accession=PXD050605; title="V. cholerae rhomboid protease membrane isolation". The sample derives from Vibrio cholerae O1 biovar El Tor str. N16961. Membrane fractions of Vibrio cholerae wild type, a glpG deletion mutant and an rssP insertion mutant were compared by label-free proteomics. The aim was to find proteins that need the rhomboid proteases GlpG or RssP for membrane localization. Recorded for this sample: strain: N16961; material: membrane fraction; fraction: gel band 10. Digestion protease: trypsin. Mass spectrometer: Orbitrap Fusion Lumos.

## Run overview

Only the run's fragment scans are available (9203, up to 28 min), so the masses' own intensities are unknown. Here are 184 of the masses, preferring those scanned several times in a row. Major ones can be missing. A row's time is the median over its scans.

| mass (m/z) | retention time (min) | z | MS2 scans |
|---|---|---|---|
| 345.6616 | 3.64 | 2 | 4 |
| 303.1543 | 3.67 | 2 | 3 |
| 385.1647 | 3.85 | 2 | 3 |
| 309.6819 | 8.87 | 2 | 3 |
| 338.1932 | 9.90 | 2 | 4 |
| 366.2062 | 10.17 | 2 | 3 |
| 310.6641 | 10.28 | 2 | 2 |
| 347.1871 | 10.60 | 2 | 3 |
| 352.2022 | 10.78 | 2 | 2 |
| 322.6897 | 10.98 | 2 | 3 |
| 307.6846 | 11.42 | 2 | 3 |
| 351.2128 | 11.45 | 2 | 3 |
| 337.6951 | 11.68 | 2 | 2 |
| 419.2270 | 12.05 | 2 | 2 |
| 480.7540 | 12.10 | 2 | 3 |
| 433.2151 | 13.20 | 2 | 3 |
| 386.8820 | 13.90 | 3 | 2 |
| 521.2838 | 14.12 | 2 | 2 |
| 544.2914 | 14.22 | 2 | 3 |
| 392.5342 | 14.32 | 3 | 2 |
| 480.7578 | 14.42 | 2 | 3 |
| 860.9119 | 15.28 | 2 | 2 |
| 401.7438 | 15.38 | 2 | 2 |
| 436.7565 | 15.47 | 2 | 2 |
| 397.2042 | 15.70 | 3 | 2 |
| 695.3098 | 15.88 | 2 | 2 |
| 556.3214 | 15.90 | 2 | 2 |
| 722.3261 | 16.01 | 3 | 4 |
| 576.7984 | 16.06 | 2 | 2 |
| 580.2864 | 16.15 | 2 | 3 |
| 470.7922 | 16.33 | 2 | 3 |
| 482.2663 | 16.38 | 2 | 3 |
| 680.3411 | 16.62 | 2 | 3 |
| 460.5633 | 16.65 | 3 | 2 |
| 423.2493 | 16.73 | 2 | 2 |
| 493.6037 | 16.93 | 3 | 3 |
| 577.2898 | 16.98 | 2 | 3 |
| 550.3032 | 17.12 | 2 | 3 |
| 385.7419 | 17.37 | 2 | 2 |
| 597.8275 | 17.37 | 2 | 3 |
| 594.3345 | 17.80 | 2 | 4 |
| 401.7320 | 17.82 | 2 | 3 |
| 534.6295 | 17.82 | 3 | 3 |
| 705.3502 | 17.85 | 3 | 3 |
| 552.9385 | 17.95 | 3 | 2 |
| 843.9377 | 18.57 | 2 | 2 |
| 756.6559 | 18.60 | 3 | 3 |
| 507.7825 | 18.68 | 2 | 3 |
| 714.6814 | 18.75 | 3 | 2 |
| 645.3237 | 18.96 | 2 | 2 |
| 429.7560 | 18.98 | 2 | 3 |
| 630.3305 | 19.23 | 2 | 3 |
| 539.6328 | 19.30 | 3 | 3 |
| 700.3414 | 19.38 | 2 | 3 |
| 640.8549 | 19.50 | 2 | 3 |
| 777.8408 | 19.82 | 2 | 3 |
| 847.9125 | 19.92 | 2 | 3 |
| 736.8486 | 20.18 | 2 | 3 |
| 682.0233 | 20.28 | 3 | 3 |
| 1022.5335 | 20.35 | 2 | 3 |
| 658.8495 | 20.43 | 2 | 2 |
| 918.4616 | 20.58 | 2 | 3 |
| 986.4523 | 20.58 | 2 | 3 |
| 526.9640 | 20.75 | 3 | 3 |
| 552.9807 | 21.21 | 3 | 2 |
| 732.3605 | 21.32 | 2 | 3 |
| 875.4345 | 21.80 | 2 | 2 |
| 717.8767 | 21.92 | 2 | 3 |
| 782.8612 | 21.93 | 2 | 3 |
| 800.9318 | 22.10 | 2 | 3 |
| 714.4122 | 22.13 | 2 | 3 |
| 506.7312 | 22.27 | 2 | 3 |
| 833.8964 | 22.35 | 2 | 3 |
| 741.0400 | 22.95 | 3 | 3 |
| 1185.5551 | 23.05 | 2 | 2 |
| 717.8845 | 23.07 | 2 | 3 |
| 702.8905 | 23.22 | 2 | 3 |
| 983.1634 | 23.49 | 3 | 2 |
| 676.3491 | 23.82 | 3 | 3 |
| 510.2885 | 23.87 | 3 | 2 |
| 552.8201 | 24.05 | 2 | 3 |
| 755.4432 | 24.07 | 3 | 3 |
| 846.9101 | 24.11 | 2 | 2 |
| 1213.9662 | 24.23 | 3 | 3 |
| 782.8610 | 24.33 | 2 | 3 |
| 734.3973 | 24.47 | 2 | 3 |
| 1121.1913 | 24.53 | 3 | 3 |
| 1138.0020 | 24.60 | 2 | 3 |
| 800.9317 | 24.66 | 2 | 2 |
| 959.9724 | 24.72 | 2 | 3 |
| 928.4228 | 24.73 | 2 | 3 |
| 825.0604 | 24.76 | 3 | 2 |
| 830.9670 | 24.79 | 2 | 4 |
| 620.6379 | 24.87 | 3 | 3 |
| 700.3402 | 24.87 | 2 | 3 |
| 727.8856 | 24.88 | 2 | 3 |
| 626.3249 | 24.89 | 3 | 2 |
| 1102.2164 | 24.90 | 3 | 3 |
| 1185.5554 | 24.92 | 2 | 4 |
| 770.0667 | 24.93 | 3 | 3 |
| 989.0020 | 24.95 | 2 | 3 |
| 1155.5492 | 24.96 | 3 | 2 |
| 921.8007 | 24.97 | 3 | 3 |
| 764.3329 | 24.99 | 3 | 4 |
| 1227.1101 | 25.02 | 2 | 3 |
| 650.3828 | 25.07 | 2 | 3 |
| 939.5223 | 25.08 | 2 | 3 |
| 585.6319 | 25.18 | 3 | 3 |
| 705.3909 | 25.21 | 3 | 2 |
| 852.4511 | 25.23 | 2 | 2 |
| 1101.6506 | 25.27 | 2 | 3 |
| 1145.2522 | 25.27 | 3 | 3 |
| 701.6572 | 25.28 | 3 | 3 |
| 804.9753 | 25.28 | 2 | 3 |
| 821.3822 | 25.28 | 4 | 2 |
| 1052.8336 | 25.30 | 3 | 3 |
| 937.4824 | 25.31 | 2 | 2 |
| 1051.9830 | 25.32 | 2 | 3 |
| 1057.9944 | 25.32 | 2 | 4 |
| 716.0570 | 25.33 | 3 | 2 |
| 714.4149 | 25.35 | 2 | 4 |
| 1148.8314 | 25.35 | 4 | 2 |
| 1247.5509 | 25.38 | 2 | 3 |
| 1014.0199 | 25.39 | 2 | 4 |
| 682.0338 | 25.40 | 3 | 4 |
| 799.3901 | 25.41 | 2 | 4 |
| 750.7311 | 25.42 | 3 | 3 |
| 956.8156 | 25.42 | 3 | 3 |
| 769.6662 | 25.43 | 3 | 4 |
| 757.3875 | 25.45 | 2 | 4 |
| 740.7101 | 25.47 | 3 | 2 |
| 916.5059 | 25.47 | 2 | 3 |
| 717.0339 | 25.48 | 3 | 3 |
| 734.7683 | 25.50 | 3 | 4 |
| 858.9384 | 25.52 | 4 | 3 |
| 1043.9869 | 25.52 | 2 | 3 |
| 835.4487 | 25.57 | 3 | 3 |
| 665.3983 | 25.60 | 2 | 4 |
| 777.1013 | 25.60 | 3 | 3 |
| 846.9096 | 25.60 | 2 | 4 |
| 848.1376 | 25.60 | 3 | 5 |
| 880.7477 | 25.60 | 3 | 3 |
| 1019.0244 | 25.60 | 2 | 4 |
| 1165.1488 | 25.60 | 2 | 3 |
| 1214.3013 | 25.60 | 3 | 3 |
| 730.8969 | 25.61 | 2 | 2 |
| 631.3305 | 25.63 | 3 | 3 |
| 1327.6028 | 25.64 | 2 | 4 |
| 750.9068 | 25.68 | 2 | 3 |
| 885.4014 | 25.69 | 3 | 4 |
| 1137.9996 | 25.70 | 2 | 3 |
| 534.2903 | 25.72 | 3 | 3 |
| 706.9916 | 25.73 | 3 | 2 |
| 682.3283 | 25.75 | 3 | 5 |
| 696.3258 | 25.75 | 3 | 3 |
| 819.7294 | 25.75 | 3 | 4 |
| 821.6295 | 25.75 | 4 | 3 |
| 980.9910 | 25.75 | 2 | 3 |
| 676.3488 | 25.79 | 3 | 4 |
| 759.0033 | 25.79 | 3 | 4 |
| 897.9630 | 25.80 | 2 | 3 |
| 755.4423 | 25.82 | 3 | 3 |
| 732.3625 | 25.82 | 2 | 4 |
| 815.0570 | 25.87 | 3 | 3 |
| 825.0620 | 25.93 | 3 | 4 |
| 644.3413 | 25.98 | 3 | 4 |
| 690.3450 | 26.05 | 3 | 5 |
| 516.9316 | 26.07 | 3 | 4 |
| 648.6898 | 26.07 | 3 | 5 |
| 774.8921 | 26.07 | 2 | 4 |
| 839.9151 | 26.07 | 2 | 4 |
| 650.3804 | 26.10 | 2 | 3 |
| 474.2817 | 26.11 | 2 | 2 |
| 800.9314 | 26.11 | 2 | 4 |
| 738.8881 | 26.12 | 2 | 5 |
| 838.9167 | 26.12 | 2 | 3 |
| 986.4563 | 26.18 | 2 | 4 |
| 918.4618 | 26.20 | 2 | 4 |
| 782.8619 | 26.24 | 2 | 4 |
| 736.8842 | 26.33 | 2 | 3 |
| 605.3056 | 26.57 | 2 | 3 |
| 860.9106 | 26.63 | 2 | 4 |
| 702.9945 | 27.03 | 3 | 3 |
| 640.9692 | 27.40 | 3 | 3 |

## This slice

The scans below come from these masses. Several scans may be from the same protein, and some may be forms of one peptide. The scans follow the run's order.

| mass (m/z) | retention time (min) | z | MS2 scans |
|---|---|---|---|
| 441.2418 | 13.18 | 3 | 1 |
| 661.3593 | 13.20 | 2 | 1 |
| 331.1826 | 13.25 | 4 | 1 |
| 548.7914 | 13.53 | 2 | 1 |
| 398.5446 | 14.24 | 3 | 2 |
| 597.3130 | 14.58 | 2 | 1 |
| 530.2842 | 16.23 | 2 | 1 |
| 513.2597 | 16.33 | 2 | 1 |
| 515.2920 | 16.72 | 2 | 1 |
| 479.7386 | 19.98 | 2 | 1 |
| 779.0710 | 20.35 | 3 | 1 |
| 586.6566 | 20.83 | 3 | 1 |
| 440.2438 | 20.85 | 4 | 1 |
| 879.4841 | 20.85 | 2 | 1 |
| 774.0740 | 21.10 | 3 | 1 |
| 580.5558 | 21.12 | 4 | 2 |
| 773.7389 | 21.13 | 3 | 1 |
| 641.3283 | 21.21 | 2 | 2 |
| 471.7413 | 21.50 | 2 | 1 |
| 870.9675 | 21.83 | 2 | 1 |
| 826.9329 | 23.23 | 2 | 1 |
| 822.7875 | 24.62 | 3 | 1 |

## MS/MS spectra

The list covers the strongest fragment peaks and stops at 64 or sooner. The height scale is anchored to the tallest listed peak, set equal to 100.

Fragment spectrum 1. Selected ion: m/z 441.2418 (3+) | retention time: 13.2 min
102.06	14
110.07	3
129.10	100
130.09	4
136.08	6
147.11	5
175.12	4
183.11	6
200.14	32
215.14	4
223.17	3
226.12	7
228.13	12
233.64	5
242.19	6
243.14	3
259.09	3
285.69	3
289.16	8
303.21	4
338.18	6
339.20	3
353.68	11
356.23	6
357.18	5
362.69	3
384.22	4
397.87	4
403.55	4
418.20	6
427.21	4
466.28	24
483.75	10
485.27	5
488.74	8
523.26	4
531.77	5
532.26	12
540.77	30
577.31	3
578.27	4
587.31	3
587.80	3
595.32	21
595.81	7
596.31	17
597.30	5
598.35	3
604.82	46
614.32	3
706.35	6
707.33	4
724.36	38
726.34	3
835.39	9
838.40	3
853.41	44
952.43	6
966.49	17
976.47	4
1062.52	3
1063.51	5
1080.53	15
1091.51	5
Fragment matches: immonium E 102.06, y(1)-H2O 129.10, y(1)-NH3 130.09, immonium Y 136.08, y(1) 147.11, internal NL-CO 200.14, internal NL 228.13, y(3)^2 233.64, b(2) 242.19, internal EE 259.09, y(4)-H2O^2 289.16, y(2) 303.21, b(3)-NH3 339.20, y(5)-H2O^2 353.68, b(3) 356.23, internal NLE 357.18, y(5)^2 362.69, y(9)^3 403.55, y(6)-H2O^2 418.20, y(6)^2 427.21, y(3) 466.28, y(7)^2 483.75, internal KNLE 485.27, y(8)-H2O^2 531.77, y(8)-NH3^2 532.26, y(8)^2 540.77, y(4)-H2O 577.31, y(4) 595.32, y(9)-H2O^2 595.81, b(5) 598.35, y(9)^2 604.82, y(5)-H2O 706.35, y(5)-NH3 707.33, y(5) 724.36, y(6)-H2O 835.39, y(6) 853.41, y(7) 966.49, y(8)-H2O 1062.52, y(8)-NH3 1063.51, y(8) 1080.53
Plausible peptides:
* IKNLEEEYRK, probability 99%
Protein: Plasmid-related protein (VC_0490, Q9KUM5)

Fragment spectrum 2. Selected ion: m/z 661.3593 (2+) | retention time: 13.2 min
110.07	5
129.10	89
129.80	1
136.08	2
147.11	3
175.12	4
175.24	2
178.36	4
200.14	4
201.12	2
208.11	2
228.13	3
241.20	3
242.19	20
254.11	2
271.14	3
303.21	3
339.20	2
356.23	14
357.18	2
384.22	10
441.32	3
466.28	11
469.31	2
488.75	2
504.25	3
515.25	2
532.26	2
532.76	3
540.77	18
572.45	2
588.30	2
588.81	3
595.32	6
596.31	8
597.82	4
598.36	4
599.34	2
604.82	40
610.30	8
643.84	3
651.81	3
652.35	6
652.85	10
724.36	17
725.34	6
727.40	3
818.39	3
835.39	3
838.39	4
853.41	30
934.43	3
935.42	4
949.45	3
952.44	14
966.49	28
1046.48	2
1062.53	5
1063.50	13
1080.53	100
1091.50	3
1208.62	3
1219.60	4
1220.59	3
Same neutral mass as scan 1, in a different charge state and at about the same time. The peaks in common include that scan's y(3), y(4), y(5), y(6), y(7), y(8), y(8)^2 and y(9)^2.
Fragment matches: y(1)-H2O 129.10, immonium Y 136.08, y(1) 147.11, internal NL-CO 200.14, internal NL 228.13, b(2) 242.19, y(2) 303.21, b(3)-NH3 339.20, b(3) 356.23, internal NLE 357.18, a(4) 441.32, y(3) 466.28, b(4) 469.31, y(8)-NH3^2 532.26, y(8)-NH3^2 13C 532.76, y(8)^2 540.77, b(9)^2 588.30, b(9)^2 13C 588.81, y(4) 595.32, y(9)-NH3^2 596.31, b(5) 598.36, y(9)^2 604.82, prec-NH3^2 652.85, y(5) 724.36, b(6) 727.40, y(6)-H2O 835.39, y(6) 853.41, y(7) 966.49, y(8)-H2O 1062.53, y(8)-NH3 1063.50, y(8) 1080.53, y(9) 1208.62
Plausible peptides:
* IKNLEEEYRK, probability 99%
Protein: Plasmid-related protein (VC_0490, Q9KUM5)

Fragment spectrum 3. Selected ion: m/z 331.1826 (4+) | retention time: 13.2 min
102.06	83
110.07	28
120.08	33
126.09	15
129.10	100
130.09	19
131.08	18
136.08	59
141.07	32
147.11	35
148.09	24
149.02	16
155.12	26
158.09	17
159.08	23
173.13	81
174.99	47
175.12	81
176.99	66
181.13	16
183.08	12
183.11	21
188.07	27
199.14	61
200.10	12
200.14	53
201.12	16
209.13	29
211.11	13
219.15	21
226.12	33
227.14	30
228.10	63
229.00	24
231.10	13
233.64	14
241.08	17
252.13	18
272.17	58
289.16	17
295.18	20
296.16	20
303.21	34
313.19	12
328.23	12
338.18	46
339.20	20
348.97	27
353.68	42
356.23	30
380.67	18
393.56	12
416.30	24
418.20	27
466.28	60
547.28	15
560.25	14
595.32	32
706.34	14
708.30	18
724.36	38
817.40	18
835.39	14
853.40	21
Same neutral mass as scan 1, at another charge and at about the same time. Shared peaks include that scan's b(3), y(1), y(2), y(3), y(3)^2, y(4), y(5) and y(6).
Fragment matches: immonium E 102.06, y(1)-H2O 129.10, y(1)-NH3 130.09, immonium Y 136.08, y(1) 147.11, y(3)^2 233.64, y(4)-H2O^2 289.16, y(2) 303.21, a(3) 328.23, b(3)-NH3 339.20, y(5)-H2O^2 353.68, b(3) 356.23, y(6)-H2O^2 418.20, y(3) 466.28, y(4) 595.32, y(5)-H2O 706.34, y(5) 724.36, y(6)-H2O 835.39, y(6) 853.40
Plausible peptides:
* IKNLEEEYRK, probability 99%
Protein: Plasmid-related protein (VC_0490, Q9KUM5)

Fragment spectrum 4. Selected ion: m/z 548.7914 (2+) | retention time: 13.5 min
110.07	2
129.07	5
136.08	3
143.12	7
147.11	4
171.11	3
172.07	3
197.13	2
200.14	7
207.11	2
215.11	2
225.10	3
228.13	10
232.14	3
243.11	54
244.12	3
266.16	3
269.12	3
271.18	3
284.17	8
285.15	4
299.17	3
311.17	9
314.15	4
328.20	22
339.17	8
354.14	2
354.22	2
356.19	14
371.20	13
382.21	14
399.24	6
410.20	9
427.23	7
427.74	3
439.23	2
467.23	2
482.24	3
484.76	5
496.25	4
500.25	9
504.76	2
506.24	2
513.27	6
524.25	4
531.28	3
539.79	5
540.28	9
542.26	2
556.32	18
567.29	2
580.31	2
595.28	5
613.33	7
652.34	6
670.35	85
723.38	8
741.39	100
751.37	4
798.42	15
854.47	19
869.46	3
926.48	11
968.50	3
Fragment matches: immonium H 110.07, b(2) 129.07, internal GL-CO 143.12, y(1) 147.11, internal GL 171.11, internal GN 172.07, internal NL-CO 200.14, a(3) 215.11, b(3)-H2O 225.10, internal NL 228.13, b(3) 243.11, y(2)-H2O 266.16, y(2) 284.17, internal GNL 285.15, internal NLA 299.17, a(4) 328.20, b(4)-NH3 339.17, internal ESH 354.14, b(4) 356.19, y(3) 371.20, a(5) 399.24, b(5)-NH3 410.20, b(5) 427.23, y(8)^2 427.74, b(6)-NH3 467.23, y(4)-H2O 482.24, y(9)^2 484.76, y(4) 500.25, y(10)-NH3^2 504.76, y(10)^2 513.27, prec-H2O^2 539.79, prec-NH3^2 540.28, b(7)-NH3 580.31, y(5) 613.33, y(6)-H2O 652.34, y(6) 670.35, y(7)-H2O 723.38, y(7) 741.39, y(8) 854.47
Plausible peptides:
* AGNLAGLESHK, probability 99%
Protein: Rhodanese domain-containing protein (VC_2654, Q9KNS7)

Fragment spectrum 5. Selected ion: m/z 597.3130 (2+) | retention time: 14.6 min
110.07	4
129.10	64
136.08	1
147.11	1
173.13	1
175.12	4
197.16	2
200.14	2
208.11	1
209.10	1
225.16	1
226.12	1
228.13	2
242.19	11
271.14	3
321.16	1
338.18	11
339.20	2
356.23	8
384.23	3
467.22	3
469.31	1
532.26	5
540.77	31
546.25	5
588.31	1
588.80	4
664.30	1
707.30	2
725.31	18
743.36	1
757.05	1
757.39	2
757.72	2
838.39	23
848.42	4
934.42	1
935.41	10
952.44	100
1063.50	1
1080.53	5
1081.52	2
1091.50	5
Against scan 3, this peptide measures about 128.09 Da lighter. Recurring here: that scan's b(3). Moved by the same mass: that scan's y(2) to 175.12 (y(1) here), y(3) to 338.18 (y(2) here), y(4) to 467.22 (y(3) here), y(6) to 725.31 (y(5) here).
Fragment matches: immonium Y 136.08, y(1) 175.12, internal NL-CO 200.14, b(2)-NH3 225.16, internal NL 228.13, b(2) 242.19, y(2)-NH3 321.16, y(2) 338.18, b(3)-NH3 339.20, b(3) 356.23, y(3) 467.22, b(4) 469.31, y(8)-NH3^2 532.26, y(8)^2 540.77, prec-H2O^2 588.31, prec-NH3^2 588.80, y(5)-H2O 707.30, y(5) 725.31, y(6) 838.39, y(7)-H2O 934.42, y(7)-NH3 935.41, y(7) 952.44, y(8)-NH3 1063.50, y(8) 1080.53
Plausible peptides:
* IKNLEEEYR, probability 99%
Protein: Plasmid-related protein (VC_0490, Q9KUM5)

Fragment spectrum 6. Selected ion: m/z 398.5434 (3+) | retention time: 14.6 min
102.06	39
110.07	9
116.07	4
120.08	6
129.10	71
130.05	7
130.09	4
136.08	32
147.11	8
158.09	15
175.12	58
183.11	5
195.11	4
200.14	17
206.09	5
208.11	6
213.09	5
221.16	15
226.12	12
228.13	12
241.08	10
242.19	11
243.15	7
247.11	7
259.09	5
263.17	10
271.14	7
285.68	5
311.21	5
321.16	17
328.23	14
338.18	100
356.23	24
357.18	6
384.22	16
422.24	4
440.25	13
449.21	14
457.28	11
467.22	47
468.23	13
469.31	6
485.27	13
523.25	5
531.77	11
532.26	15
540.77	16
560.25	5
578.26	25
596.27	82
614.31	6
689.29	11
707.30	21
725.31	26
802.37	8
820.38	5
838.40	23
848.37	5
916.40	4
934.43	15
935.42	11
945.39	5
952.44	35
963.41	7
Same neutral mass as scan 5, in a different charge state and at about the same time. Recurring here: that scan's b(3), b(4), y(1), y(2), y(5), y(6), y(7) and y(8)^2.
Fragment matches: immonium E 102.06, immonium Y 136.08, y(1)-NH3 158.09, y(1) 175.12, internal NL-CO 200.14, internal NL 228.13, internal EE-H2O 241.08, b(2) 242.19, internal KN 243.15, internal EE 259.09, y(2)-NH3 321.16, a(3) 328.23, y(2) 338.18, b(3) 356.23, internal NLE 357.18, y(3)-H2O 449.21, b(4) 469.31, internal KNLE 485.27, y(8)-H2O^2 531.77, y(8)-NH3^2 532.26, y(8)^2 540.77, y(4)-H2O 578.26, y(4) 596.27, y(5)-H2O 707.30, y(5) 725.31, y(6)-H2O 820.38, y(6) 838.40, y(7)-H2O 934.43, y(7)-NH3 935.42, y(7) 952.44
Plausible peptides:
* IKNLEEEYR, probability 99%
Protein: Plasmid-related protein (VC_0490, Q9KUM5)

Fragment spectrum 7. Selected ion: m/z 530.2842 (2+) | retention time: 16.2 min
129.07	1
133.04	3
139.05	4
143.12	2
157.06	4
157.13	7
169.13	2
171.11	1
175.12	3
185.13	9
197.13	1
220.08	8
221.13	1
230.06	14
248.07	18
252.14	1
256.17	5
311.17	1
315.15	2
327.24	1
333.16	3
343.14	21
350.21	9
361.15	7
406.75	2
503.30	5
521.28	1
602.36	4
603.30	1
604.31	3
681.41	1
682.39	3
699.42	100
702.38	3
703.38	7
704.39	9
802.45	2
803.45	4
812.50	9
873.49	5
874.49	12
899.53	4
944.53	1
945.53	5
Fragment matches: a(1) 133.04, internal PV-CO 169.13, y(1) 175.12, internal PV 197.13, a(2) 220.08, b(2)-H2O 230.06, b(2) 248.07, internal PVN 311.17, a(3) 333.16, b(3)-H2O 343.14, y(6)^2 350.21, b(3) 361.15, y(7)^2 406.75, y(4) 503.30, prec-H2O^2 521.28, y(5) 602.36, y(6)-H2O 681.41, y(6)-NH3 682.39, y(6) 699.42, y(7) 812.50, y(8) 899.53
Plausible peptides:
* C[+57.0215]SIPVNTIR, probability 99%
Protein: Plasmid-related protein (VC_0490, Q9KUM5)

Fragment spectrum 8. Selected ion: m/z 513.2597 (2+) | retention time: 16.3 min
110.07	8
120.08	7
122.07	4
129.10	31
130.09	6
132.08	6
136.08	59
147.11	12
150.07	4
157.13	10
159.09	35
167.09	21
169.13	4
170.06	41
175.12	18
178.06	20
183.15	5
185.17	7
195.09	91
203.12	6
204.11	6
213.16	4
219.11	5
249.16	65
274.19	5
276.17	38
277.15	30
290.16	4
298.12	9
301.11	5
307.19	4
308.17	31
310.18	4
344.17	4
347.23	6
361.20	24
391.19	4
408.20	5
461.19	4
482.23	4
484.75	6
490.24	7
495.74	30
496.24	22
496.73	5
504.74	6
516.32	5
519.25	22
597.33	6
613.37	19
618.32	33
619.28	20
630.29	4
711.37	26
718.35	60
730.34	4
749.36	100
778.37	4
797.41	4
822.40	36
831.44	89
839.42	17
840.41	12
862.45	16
Fragment matches: immonium H 110.07, immonium W 159.09, a(2) 167.09, y(1) 175.12, b(2) 195.09, b(3)-H2O 290.16, b(3) 308.17, y(2) 361.20, y(7)^2 484.75, y(3) 490.24, y(4) 619.28, y(5) 718.35, y(6) 831.44
Plausible peptides:
* GHLVEEWR, probability 99%
Protein: Plasmid-related protein (VC_0490, Q9KUM5)

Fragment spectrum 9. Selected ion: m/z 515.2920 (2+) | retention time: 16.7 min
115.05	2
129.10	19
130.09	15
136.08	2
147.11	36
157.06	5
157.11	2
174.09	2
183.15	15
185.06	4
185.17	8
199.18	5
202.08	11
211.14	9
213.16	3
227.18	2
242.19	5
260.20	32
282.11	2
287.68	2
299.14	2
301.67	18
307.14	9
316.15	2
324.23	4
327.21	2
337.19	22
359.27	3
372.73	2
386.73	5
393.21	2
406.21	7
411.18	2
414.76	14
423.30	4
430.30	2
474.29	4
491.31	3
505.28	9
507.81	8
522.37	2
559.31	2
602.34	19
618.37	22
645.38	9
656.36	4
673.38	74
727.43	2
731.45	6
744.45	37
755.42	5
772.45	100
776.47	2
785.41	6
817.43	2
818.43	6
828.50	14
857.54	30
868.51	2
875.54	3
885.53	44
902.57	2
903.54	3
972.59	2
Fragment matches: y(1)-H2O 129.10, y(1)-NH3 130.09, y(1) 147.11, a(2) 174.09, b(2)-NH3 185.06, b(2) 202.08, b(3)-NH3 282.11, b(3) 299.14, y(2) 307.14, internal PII 324.23, y(3) 406.21, y(7)^2 414.76, internal PIIV 423.30, y(4) 505.28, internal PIIVV 522.37, y(5) 618.37, y(6) 731.45, y(7) 828.50
Plausible peptides:
* SNPIIVVC[+57.0215]K, probability 99%
Protein: Rhodanese domain-containing protein (VC_2654, Q9KNS7)

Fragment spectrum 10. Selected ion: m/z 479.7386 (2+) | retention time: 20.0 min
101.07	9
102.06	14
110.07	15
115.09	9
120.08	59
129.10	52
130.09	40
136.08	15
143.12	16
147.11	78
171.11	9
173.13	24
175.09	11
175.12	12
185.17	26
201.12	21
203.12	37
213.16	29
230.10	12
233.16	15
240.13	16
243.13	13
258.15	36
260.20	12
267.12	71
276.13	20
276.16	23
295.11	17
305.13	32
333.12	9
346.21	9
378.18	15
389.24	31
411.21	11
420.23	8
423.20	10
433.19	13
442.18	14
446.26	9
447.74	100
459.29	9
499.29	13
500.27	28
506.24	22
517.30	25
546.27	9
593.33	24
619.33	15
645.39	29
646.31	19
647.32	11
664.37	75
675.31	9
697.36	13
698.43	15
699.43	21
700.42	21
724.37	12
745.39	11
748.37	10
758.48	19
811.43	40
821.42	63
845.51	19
Fragment matches: immonium Q 101.07, immonium E 102.06, immonium F 120.08, y(1)-H2O 129.10, y(1)-NH3 130.09, y(1) 147.11, y(2)-H2O 258.15, a(2) 267.12, y(2) 276.16, b(2) 295.11, b(3)-CH4SO 378.18, y(3) 389.24, internal FFQ 423.20, b(3) 442.18, prec-CH4SO^2 447.74, y(4)-H2O 499.29, y(4)-NH3 500.27, b(4)-CH4SO 506.24, y(4) 517.30, b(5)-CH4SO 619.33, y(5) 664.37, b(6)-CH4SO 748.37, y(6) 811.43
Plausible peptides:
* M[+15.9949]FFQIEK, probability 99%
Protein: Plasmid-related protein (VC_0490, Q9KUM5)

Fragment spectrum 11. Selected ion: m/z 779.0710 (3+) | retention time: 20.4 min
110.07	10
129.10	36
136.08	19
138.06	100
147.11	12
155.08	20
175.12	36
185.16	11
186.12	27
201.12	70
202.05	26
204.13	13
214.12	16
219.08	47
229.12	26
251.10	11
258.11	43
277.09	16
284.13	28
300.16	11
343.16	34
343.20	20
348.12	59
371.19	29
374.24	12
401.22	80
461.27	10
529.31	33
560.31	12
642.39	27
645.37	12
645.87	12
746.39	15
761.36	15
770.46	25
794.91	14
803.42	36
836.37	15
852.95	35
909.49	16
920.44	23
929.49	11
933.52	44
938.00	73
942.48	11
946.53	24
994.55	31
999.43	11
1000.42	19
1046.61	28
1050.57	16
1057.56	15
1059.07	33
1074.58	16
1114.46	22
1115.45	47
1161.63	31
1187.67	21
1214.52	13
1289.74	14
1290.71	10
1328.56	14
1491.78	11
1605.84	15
Fragment matches: immonium Y 136.08, b(2)-CH4SO 155.08, y(1) 175.12, internal VN-CO 186.12, internal DI-CO 201.12, internal VN 214.12, b(2) 219.08, internal DI 229.12, internal M[+15.9949]E 277.09, b(3)-CH4SO 284.13, internal ELG 300.16, b(3) 348.12, y(3) 401.22, y(4) 529.31, y(5) 642.39, y(10)^2 645.37, y(10)^2 13C 645.87, y(12)^2 746.39, y(6) 770.46, y(13)-NH3^2 794.91, y(13)^2 803.42, y(14)^2 852.95, y(15)^2 909.49, y(16)-NH3^2 929.49, y(7) 933.52, y(16)^2 938.00, y(17)^2 994.55, y(8) 1046.61, y(18)-NH3^2 1050.57, y(18)^2 1059.07, y(9) 1161.63, y(10) 1289.74, y(12) 1491.78, y(13) 1605.84
Plausible peptides:
* AM[+15.9949]ELGLVNSDKDIYQLKPER, probability 99%
Protein: Plasmid-related protein (VC_0490, Q9KUM5)
Further peaks fit a co-eluting peptide: AADIIQGTEVVVNTK [z=2] - y(1) 147.11, b(3) 258.11, b(4) 371.19, y(4) 461.27, y(9) 946.53, y(10) 1074.58, y(11) 1187.67

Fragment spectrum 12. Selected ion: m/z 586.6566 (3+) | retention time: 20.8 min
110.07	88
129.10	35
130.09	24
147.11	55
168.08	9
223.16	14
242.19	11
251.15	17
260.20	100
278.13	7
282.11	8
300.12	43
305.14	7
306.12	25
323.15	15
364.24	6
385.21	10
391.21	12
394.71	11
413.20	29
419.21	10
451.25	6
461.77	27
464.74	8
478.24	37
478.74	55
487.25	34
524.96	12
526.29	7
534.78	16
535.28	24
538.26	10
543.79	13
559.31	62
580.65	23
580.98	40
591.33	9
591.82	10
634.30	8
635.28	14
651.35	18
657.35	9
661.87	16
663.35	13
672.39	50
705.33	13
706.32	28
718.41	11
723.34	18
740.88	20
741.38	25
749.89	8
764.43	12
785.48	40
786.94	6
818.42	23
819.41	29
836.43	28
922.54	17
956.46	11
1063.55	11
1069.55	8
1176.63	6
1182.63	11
Fragment matches: immonium H 110.07, y(1)-H2O 129.10, y(1)-NH3 130.09, y(1) 147.11, b(2)-H2O 168.08, internal HI-CO 223.16, y(2)-H2O 242.19, internal HI 251.15, y(2) 260.20, internal PSD-H2O 282.11, internal PSD 300.12, b(3)-H2O 305.14, b(3)-NH3 306.12, b(3) 323.15, internal IHI 364.24, internal LPSD 413.20, b(4)-NH3 419.21, y(8)^2 461.77, b(9)-H2O^2 478.24, b(9)-NH3^2 478.74, b(9)^2 487.25, y(14)^3 524.96, b(10)-H2O^2 534.78, b(10)-NH3^2 535.28, b(10)^2 543.79, y(5) 559.31, prec-H2O^3 580.65, prec-NH3^3 580.98, b(11)-H2O^2 591.33, b(11)-NH3^2 591.82, b(6)-H2O 634.30, b(6)-NH3 635.28, y(12)^2 661.87, y(6) 672.39, b(7)-H2O 705.33, b(7)-NH3 706.32, y(13)^2 718.41, b(7) 723.34, b(14)-H2O^2 740.88, b(14)-NH3^2 741.38, b(14)^2 749.89, y(7) 785.48, y(14)^2 786.94, b(8)-H2O 818.42, b(8)-NH3 819.41, b(8) 836.43, y(8) 922.54, b(9)-NH3 956.46, b(10)-NH3 1069.55, b(11)-NH3 1182.63
Plausible peptides:
* QGHITDAIHILPSDIK, probability 99%
Protein: Rhodanese domain-containing protein (VC_2654, Q9KNS7)

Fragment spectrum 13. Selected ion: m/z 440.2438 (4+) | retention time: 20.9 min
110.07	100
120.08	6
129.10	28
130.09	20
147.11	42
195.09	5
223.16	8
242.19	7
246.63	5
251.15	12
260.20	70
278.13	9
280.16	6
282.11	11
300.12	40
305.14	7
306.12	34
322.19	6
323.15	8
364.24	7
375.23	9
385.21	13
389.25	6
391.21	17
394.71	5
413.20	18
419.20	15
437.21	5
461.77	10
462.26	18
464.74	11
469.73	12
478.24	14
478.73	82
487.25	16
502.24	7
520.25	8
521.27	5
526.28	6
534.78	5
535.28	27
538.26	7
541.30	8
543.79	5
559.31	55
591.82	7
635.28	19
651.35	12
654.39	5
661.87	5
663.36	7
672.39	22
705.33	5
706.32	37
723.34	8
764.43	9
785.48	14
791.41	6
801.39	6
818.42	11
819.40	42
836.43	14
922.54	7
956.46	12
The same neutral mass as scan 12, in a different charge state and at about the same time. The peaks in common include that scan's y(1), y(2), y(5), y(6), y(7), y(8), y(8)^2 and y(12)^2.
Fragment matches: immonium H 110.07, y(1)-H2O 129.10, y(1)-NH3 130.09, y(1) 147.11, internal GH 195.09, internal HI-CO 223.16, y(2)-H2O 242.19, internal HI 251.15, y(2) 260.20, y(5)^2 280.16, internal PSD-H2O 282.11, internal PSD 300.12, b(3)-H2O 305.14, b(3)-NH3 306.12, internal AIH 322.19, b(3) 323.15, internal IHI 364.24, y(3) 375.23, internal LPSD 413.20, b(4)-NH3 419.20, internal DAIH 437.21, y(8)^2 461.77, y(4) 462.26, b(9)-H2O^2 478.24, b(9)-NH3^2 478.73, b(9)^2 487.25, b(5)-NH3 520.25, b(10)-H2O^2 534.78, b(10)-NH3^2 535.28, y(5)-H2O 541.30, b(10)^2 543.79, y(5) 559.31, b(11)-NH3^2 591.82, b(6)-NH3 635.28, y(6)-H2O 654.39, y(12)^2 661.87, y(6) 672.39, b(7)-H2O 705.33, b(7)-NH3 706.32, b(7) 723.34, y(7) 785.48, b(8)-H2O 818.42, b(8)-NH3 819.40, b(8) 836.43, y(8) 922.54, b(9)-NH3 956.46
Plausible peptides:
* QGHITDAIHILPSDIK, probability 99%
Protein: Rhodanese domain-containing protein (VC_2654, Q9KNS7)

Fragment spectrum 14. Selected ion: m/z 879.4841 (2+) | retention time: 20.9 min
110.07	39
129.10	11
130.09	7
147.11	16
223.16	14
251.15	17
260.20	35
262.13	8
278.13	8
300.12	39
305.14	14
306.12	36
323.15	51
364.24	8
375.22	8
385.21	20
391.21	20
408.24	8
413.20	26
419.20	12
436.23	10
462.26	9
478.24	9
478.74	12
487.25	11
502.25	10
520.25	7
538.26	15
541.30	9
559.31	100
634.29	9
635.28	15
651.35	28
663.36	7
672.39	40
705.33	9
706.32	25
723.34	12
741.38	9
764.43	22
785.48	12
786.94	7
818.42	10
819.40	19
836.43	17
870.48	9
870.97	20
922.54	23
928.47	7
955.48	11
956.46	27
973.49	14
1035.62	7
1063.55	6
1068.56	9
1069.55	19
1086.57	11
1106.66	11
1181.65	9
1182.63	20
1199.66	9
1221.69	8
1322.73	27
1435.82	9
Same neutral mass as scan 12, in a different charge state and at about the same time. Shared peaks include scan 12's b(9)^2, y(1), y(2), y(5), y(6), y(7), y(8) and y(14)^2.
Fragment matches: immonium H 110.07, y(1)-H2O 129.10, y(1)-NH3 130.09, y(1) 147.11, internal HI-CO 223.16, internal HI 251.15, y(2) 260.20, internal PSD 300.12, b(3)-H2O 305.14, b(3)-NH3 306.12, b(3) 323.15, internal IHI 364.24, y(3) 375.22, a(4) 408.24, internal LPSD 413.20, b(4)-NH3 419.20, b(4) 436.23, y(4) 462.26, b(9)-H2O^2 478.24, b(9)-NH3^2 478.74, b(9)^2 487.25, b(5)-NH3 520.25, y(5)-H2O 541.30, y(5) 559.31, b(6)-H2O 634.29, b(6)-NH3 635.28, y(6) 672.39, b(7)-H2O 705.33, b(7)-NH3 706.32, b(7) 723.34, b(14)-NH3^2 741.38, y(7) 785.48, y(14)^2 786.94, b(8)-H2O 818.42, b(8)-NH3 819.40, b(8) 836.43, prec-H2O^2 870.48, prec-NH3^2 870.97, y(8) 922.54, b(9)-H2O 955.48, b(9)-NH3 956.46, b(9) 973.49, y(9) 1035.62, b(10)-H2O 1068.56, b(10)-NH3 1069.55, b(10) 1086.57, y(10) 1106.66, b(11)-H2O 1181.65, b(11)-NH3 1182.63, b(11) 1199.66, y(11) 1221.69, y(12) 1322.73, y(13) 1435.82
Plausible peptides:
* QGHITDAIHILPSDIK, probability 99%
Protein: Rhodanese domain-containing protein (VC_2654, Q9KNS7)

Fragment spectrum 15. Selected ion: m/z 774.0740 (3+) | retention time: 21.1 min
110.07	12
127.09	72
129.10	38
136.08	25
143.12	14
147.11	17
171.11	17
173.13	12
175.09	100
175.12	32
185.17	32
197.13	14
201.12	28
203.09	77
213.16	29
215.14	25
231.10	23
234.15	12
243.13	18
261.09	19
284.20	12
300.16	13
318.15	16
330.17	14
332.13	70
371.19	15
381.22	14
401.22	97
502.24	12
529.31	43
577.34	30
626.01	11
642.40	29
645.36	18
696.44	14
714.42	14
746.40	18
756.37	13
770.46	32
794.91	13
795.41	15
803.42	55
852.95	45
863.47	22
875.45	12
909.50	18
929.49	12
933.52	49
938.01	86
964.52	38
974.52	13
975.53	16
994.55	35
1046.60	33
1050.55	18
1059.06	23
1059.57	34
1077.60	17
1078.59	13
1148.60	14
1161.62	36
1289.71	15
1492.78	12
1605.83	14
Fragment matches: immonium Y 136.08, internal LG-CO 143.12, internal LG 171.11, a(2) 175.09, y(1) 175.12, internal LV-CO 185.17, b(2) 203.09, internal LV 213.16, internal EL-CO 215.14, internal EL 243.13, internal ME 261.09, internal LGL 284.20, internal ELG 300.16, b(3) 332.13, y(3) 401.22, b(5) 502.24, y(4) 529.31, y(5) 642.40, y(10)^2 645.36, y(12)^2 746.40, y(6) 770.46, y(13)-NH3^2 794.91, y(13)-NH3^2 13C 795.41, y(13)^2 803.42, y(14)^2 852.95, y(15)^2 909.50, y(16)-NH3^2 929.49, y(7) 933.52, y(16)^2 938.01, y(17)^2 994.55, y(8) 1046.60, y(18)-NH3^2 1050.55, y(18)^2 1059.06, y(18)^2 13C 1059.57, y(9) 1161.62, y(10) 1289.71, y(13) 1605.83
Plausible peptides:
* AMELGLVNSDKDIYQLKPER isolated at M+1, probability 99%
Protein: Plasmid-related protein (VC_0490, Q9KUM5)

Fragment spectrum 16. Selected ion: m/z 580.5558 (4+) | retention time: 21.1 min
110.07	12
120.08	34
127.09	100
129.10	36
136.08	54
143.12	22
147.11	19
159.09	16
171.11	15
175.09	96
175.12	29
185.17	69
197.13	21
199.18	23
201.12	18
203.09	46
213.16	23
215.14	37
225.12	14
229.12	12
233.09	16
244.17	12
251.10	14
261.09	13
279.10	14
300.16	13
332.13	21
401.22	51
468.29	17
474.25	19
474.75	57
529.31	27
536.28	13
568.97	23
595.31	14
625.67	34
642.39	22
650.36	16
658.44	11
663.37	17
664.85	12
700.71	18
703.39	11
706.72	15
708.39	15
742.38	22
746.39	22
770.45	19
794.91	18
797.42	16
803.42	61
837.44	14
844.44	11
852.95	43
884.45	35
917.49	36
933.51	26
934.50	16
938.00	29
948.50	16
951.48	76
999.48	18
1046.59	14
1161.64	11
Compared with scan 11, the neutral mass is about 16.00 Da lighter. Shared peaks include scan 11's y(5), y(6), y(7), y(8), y(12)^2, y(13)^2, y(14)^2 and y(16)^2. Shifted by that mass: that scan's b(2) to 203.09, b(3) to 332.13.
Fragment matches: immonium Y 136.08, internal LG-CO 143.12, internal LG 171.11, a(2) 175.09, y(1) 175.12, internal LV-CO 185.17, internal DI-CO 201.12, b(2) 203.09, internal LV 213.16, internal DI 229.12, internal ME-CO 233.09, internal ME 261.09, internal ELG 300.16, b(3) 332.13, y(3) 401.22, internal LKPE 468.29, y(4) 529.31, y(14)^3 568.97, y(16)^3 625.67, y(5) 642.39, y(17)^3 663.37, y(12)^2 746.39, y(6) 770.45, y(13)-NH3^2 794.91, y(13)^2 803.42, y(14)-NH3^2 844.44, y(14)^2 852.95, y(7) 933.51, y(16)^2 938.00, b(17)-NH3^2 951.48, y(8) 1046.59
Plausible peptides:
* AMELGLVNSDKDIYQLKPER, probability 99%
Protein: Plasmid-related protein (VC_0490, Q9KUM5)

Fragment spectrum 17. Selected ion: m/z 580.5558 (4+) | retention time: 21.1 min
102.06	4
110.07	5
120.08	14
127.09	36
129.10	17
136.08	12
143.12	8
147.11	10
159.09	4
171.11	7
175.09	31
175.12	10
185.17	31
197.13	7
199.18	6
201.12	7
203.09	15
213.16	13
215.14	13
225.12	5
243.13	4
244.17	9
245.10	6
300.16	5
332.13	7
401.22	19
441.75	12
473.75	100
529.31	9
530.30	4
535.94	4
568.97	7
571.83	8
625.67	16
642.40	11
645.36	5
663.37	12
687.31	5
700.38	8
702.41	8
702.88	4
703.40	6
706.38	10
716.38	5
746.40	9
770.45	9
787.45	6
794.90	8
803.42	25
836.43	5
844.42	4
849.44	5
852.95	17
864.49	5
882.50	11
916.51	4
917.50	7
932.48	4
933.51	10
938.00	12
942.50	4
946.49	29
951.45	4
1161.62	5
The same precursor as scan 16 and at about the same time. The peaks in common include that scan's y(7), y(12)^2, y(13)^2, y(14)^2, y(14)^3, y(16)^2, y(16)^3 and y(17)^3.
Fragment matches: immonium E 102.06, immonium Y 136.08, a(2) 175.09, y(1) 175.12, b(2) 203.09, internal ELG 300.16, b(3) 332.13, y(3) 401.22, y(4) 529.31, y(13)^3 535.94, y(14)^3 568.97, y(16)^3 625.67, y(5) 642.40, y(10)^2 645.36, y(17)^3 663.37, y(11)^2 702.88, y(18)^3 706.38, y(12)^2 746.40, y(6) 770.45, y(13)-NH3^2 794.90, y(13)^2 803.42, y(14)^2 852.95, y(7) 933.51, y(16)^2 938.00, y(9) 1161.62
Plausible peptides:
* AMELGLVNSDKDIYQLKPER, probability 99%
Protein: Plasmid-related protein (VC_0490, Q9KUM5)

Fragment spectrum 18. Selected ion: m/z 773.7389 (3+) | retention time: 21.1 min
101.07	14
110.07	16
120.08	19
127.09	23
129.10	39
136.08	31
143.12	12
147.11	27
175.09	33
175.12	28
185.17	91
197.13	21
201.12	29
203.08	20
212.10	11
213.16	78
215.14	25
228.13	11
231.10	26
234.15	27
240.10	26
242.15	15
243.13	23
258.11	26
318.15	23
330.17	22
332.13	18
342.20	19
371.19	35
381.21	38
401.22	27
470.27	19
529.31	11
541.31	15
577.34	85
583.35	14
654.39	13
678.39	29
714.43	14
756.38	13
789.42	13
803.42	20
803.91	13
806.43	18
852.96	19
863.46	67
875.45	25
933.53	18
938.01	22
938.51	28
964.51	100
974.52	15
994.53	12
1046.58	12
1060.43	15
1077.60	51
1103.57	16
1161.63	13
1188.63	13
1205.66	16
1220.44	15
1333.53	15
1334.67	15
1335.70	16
Same neutral mass as scan 16, at another charge and at about the same time. The peaks in common include that scan's y(1), y(3), y(4), y(7), y(8), y(13)^2, y(14)^2 and y(16)^2.
Fragment matches: immonium Q 101.07, immonium Y 136.08, a(2) 175.09, y(1) 175.12, b(2) 203.08, b(3) 332.13, y(3) 401.22, y(4) 529.31, y(13)^2 803.42, y(14)^2 852.96, y(7) 933.53, y(16)^2 938.01, y(16)^2 13C 938.51, y(17)^2 994.53, y(8) 1046.58, y(9) 1161.63
Plausible peptides:
* AMELGLVNSDKDIYQLKPER, probability 99%
Protein: Plasmid-related protein (VC_0490, Q9KUM5)

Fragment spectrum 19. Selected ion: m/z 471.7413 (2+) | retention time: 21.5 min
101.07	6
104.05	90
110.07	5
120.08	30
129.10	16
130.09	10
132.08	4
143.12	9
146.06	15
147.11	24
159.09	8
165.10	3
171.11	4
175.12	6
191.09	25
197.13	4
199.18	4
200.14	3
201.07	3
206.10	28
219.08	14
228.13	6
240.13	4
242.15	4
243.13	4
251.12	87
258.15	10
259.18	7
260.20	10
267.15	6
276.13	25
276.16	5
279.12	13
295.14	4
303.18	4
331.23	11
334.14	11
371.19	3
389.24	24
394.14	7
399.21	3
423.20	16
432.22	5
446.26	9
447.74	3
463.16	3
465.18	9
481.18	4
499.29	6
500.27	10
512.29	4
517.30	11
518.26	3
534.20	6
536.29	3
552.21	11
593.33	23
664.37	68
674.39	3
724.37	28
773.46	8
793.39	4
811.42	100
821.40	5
Against scan 10, this peptide measures about 15.99 Da lighter. Recurring here: scan 10's y(1), y(3), y(4) and y(5). Moved by the same mass: that scan's b(2) to 279.12.
Fragment matches: immonium Q 101.07, immonium M 104.05, immonium F 120.08, y(1)-H2O 129.10, y(1)-NH3 130.09, y(1) 147.11, internal QI 242.15, internal IE 243.13, a(2) 251.12, y(2)-H2O 258.15, internal FF-CO 267.15, b(2) 279.12, internal FF 295.14, y(3) 389.24, internal FFQ 423.20, y(4)-H2O 499.29, y(4)-NH3 500.27, y(4) 517.30, internal FQIE 518.26, internal FFQI 536.29, y(5) 664.37
Plausible peptides:
* MFFQIEK, probability 95%
Protein: Plasmid-related protein (VC_0490, Q9KUM5)

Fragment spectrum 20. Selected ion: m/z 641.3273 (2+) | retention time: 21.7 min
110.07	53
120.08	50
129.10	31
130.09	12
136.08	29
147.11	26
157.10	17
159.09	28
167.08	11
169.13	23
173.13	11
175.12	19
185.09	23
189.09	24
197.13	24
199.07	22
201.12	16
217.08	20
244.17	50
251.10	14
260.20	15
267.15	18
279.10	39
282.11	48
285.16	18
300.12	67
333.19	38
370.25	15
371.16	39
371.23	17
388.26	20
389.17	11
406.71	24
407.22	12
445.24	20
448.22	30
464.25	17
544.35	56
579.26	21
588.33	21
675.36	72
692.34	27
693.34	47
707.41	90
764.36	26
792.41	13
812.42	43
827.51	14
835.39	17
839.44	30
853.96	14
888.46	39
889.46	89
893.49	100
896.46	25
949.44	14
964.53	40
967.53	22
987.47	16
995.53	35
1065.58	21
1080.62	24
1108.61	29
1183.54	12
Fragment matches: y(1)-H2O 129.10, y(1)-NH3 130.09, immonium Y 136.08, y(1) 147.11, immonium W 159.09, a(2) 189.09, b(2)-H2O 199.07, b(2) 217.08, y(2) 260.20, internal GVQ 285.16, b(3)-H2O 300.12, y(3)-H2O 370.25, b(4)-H2O 371.16, y(3)-NH3 371.23, y(3) 388.26, b(4) 389.17, internal YGVQ 448.22, y(5) 544.35, y(6) 707.41, y(7) 893.49, y(8) 964.53, y(9) 1065.58
Plausible peptides:
* DTTAWYGVQIK, probability 99%
Protein: Plasmid-related protein (VC_0490, Q9KUM5)
Further peaks fit a co-eluting peptide: GGVSLRPGDGVIHSWLNR [z=3] - y(1) 175.12, y(4) 588.33, y(5) 675.36, y(6) 812.42, b(9) 839.44, b(10) 896.46, b(11) 995.53, b(12) 1108.61

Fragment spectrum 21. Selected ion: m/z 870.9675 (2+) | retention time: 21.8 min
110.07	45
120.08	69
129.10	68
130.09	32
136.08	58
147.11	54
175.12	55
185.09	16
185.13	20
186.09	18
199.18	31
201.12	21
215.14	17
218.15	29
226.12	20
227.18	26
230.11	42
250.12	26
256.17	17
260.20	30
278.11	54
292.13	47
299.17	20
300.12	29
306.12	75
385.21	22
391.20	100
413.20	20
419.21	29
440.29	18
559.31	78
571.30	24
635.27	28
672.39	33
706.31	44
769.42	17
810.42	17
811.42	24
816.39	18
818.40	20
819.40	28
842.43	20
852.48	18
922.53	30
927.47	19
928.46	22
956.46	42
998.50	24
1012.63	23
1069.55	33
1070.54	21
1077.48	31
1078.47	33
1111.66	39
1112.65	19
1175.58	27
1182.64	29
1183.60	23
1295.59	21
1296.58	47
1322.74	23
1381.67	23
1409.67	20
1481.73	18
Against scan 13, the neutral mass is about 17.03 Da lighter. Recurring here: scan 13's y(1), y(2), y(5), y(6) and y(8). Moved by the same mass: that scan's b(3) to 306.12, b(7) to 706.31, b(8) to 819.40.
Fragment matches: immonium H 110.07, y(1)-H2O 129.10, y(1)-NH3 130.09, y(1) 147.11, y(2) 260.20, internal PSD 300.12, b(3) 306.12, internal LPSD 413.20, b(4) 419.21, y(5) 559.31, b(6) 635.27, y(6) 672.39, b(7) 706.31, b(8) 819.40, y(8) 922.53, a(9) 928.46, b(9) 956.46, b(10) 1069.55, b(11) 1182.64, y(12) 1322.74, b(14) 1481.73
Plausible peptides:
* [-17.0265]-QGHITDAIHILPSDIK, probability 99%
Protein: Rhodanese domain-containing protein (VC_2654, Q9KNS7)

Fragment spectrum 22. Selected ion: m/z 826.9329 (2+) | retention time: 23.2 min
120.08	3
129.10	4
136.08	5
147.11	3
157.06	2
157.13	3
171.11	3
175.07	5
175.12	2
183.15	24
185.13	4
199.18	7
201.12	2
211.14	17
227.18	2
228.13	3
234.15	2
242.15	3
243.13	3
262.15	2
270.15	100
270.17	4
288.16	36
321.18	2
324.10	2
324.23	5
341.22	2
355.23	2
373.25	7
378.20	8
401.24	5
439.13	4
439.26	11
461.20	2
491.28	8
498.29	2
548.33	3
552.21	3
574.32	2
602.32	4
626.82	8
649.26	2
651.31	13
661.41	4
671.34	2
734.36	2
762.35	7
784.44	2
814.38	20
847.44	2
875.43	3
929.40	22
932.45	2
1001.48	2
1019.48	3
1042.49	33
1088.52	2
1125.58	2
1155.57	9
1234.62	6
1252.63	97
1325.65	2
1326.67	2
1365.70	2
Fragment matches: y(1)-H2O 129.10, immonium Y 136.08, y(1) 147.11, b(2)-H2O 157.06, internal LG 171.11, b(2) 175.07, internal IP-CO 183.15, internal LI-CO 199.18, internal SL 201.12, internal IP 211.14, internal LI 227.18, y(2) 234.15, b(3)-H2O 270.15, b(3) 288.16, y(3) 321.18, internal YC[+57.0215] 324.10, internal LIP 324.23, a(4) 373.25, y(4) 378.20, b(4) 401.24, internal DYC[+57.0215] 439.13, internal PIID 439.26, y(5) 491.28, b(5) 498.29, internal IDYC[+57.0215] 552.21, internal PIIDY 602.32, y(11)^2 626.82, y(6) 651.31, internal PIIDYC[+57.0215] 762.35, y(7) 814.38, y(8) 929.40, y(9) 1042.49, y(10) 1155.57, y(11)-H2O 1234.62, y(11) 1252.63, y(12) 1365.70
Plausible peptides:
* SSLIPIIDYC[+57.0215]LGSSK, probability 99%
Protein: Plasmid-related protein (VC_0490, Q9KUM5)

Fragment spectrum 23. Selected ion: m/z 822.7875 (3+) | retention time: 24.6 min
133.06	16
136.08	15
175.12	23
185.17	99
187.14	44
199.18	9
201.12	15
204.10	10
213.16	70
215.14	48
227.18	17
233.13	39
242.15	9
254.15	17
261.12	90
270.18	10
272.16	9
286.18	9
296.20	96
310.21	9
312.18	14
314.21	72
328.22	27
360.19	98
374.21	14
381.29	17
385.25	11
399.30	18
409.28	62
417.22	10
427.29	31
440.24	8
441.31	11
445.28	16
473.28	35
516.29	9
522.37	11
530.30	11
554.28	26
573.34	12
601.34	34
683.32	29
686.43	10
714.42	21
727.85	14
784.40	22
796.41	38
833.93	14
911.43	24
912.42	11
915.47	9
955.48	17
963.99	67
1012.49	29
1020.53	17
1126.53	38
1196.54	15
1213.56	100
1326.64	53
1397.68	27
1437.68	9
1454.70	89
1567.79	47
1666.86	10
Fragment matches: immonium Y 136.08, y(1) 175.12, a(2) 185.17, internal TI-CO 187.14, internal IL-CO 199.18, internal VT 201.12, b(2) 213.16, internal TI 215.14, internal IL 227.18, internal PY-CO 233.13, internal LGA 242.15, internal ALS-H2O 254.15, internal PY 261.12, internal VLG 270.18, internal ALS 272.16, b(3)-H2O 296.20, internal TIL-H2O 310.21, y(2) 312.18, b(3) 314.21, internal TIL 328.22, internal PYV 360.19, internal LPY 374.21, a(4) 399.30, b(4)-H2O 409.28, b(4) 427.29, y(3) 440.24, internal LPYV 473.28, b(5)-H2O 522.37, internal PYVLG 530.30, y(4) 554.28, internal PYVLGA 601.34, y(5) 683.32, y(13)^2 727.85, y(14)^2 784.40, y(6) 796.41, y(15)^2 833.93, y(7) 911.43, y(17)-NH3^2 955.48, y(17)^2 963.99, y(8) 1012.49, y(18)^2 1020.53, y(9) 1126.53, y(10)-NH3 1196.54, y(10) 1213.56, y(11) 1326.64, y(12) 1397.68, y(13)-NH3 1437.68, y(13) 1454.70, y(14) 1567.79, y(15) 1666.86
Plausible peptides:
* LVTILPYVLGALSNTDIENQHR, probability 90%
Protein: Plasmid-related protein (VC_0490, Q9KUM5)

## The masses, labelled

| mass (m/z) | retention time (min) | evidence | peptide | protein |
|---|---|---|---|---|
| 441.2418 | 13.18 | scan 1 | IKNLEEEYRK | Plasmid-related protein (Q9KUM5) |
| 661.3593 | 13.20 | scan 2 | IKNLEEEYRK | Plasmid-related protein (Q9KUM5) |
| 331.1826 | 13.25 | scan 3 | IKNLEEEYRK | Plasmid-related protein (Q9KUM5) |
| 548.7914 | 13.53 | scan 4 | AGNLAGLESHK | Rhodanese domain-containing protein (Q9KNS7) |
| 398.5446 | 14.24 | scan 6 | IKNLEEEYR | Plasmid-related protein (Q9KUM5) |
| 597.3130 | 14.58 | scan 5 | IKNLEEEYR | Plasmid-related protein (Q9KUM5) |
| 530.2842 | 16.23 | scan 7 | C[+57.0215]SIPVNTIR | Plasmid-related protein (Q9KUM5) |
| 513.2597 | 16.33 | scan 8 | GHLVEEWR | Plasmid-related protein (Q9KUM5) |
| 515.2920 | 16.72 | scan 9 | SNPIIVVC[+57.0215]K | Rhodanese domain-containing protein (Q9KNS7) |
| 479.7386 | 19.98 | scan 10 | M[+15.9949]FFQIEK | Plasmid-related protein (Q9KUM5) |
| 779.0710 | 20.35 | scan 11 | AM[+15.9949]ELGLVNSDKDIYQLKPER | Plasmid-related protein (Q9KUM5) |
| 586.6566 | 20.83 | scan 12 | QGHITDAIHILPSDIK | Rhodanese domain-containing protein (Q9KNS7) |
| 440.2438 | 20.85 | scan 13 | QGHITDAIHILPSDIK | Rhodanese domain-containing protein (Q9KNS7) |
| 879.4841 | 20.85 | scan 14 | QGHITDAIHILPSDIK | Rhodanese domain-containing protein (Q9KNS7) |
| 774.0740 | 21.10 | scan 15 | AMELGLVNSDKDIYQLKPER isolated at M+1 | Plasmid-related protein (Q9KUM5) |
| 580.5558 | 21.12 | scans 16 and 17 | AMELGLVNSDKDIYQLKPER | Plasmid-related protein (Q9KUM5) |
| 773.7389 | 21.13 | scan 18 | AMELGLVNSDKDIYQLKPER | Plasmid-related protein (Q9KUM5) |
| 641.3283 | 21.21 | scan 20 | DTTAWYGVQIK | Plasmid-related protein (Q9KUM5) |
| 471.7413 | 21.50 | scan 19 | MFFQIEK | Plasmid-related protein (Q9KUM5) |
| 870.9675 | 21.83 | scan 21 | [-17.0265]-QGHITDAIHILPSDIK | Rhodanese domain-containing protein (Q9KNS7) |
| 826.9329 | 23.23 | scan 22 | SSLIPIIDYC[+57.0215]LGSSK | Plasmid-related protein (Q9KUM5) |
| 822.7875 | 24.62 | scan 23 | LVTILPYVLGALSNTDIENQHR | Plasmid-related protein (Q9KUM5) |

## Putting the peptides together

- Scans 1, 2, 3, 5, 6, 7, 8, 10, 11, 15, 16, 17, 18, 19, 20, 22 and 23: 9 peptides of Plasmid-related protein (VC_0490, Q9KUM5). These scans cover residues 1-7, 41-75, 184-215, 241-260 and 635-642 of its 653 residues.
- Scans 4, 9, 12, 13, 14 and 21: 3 peptides of Rhodanese domain-containing protein (VC_2654, Q9KNS7). These scans cover residues 67-102 of its 144 residues.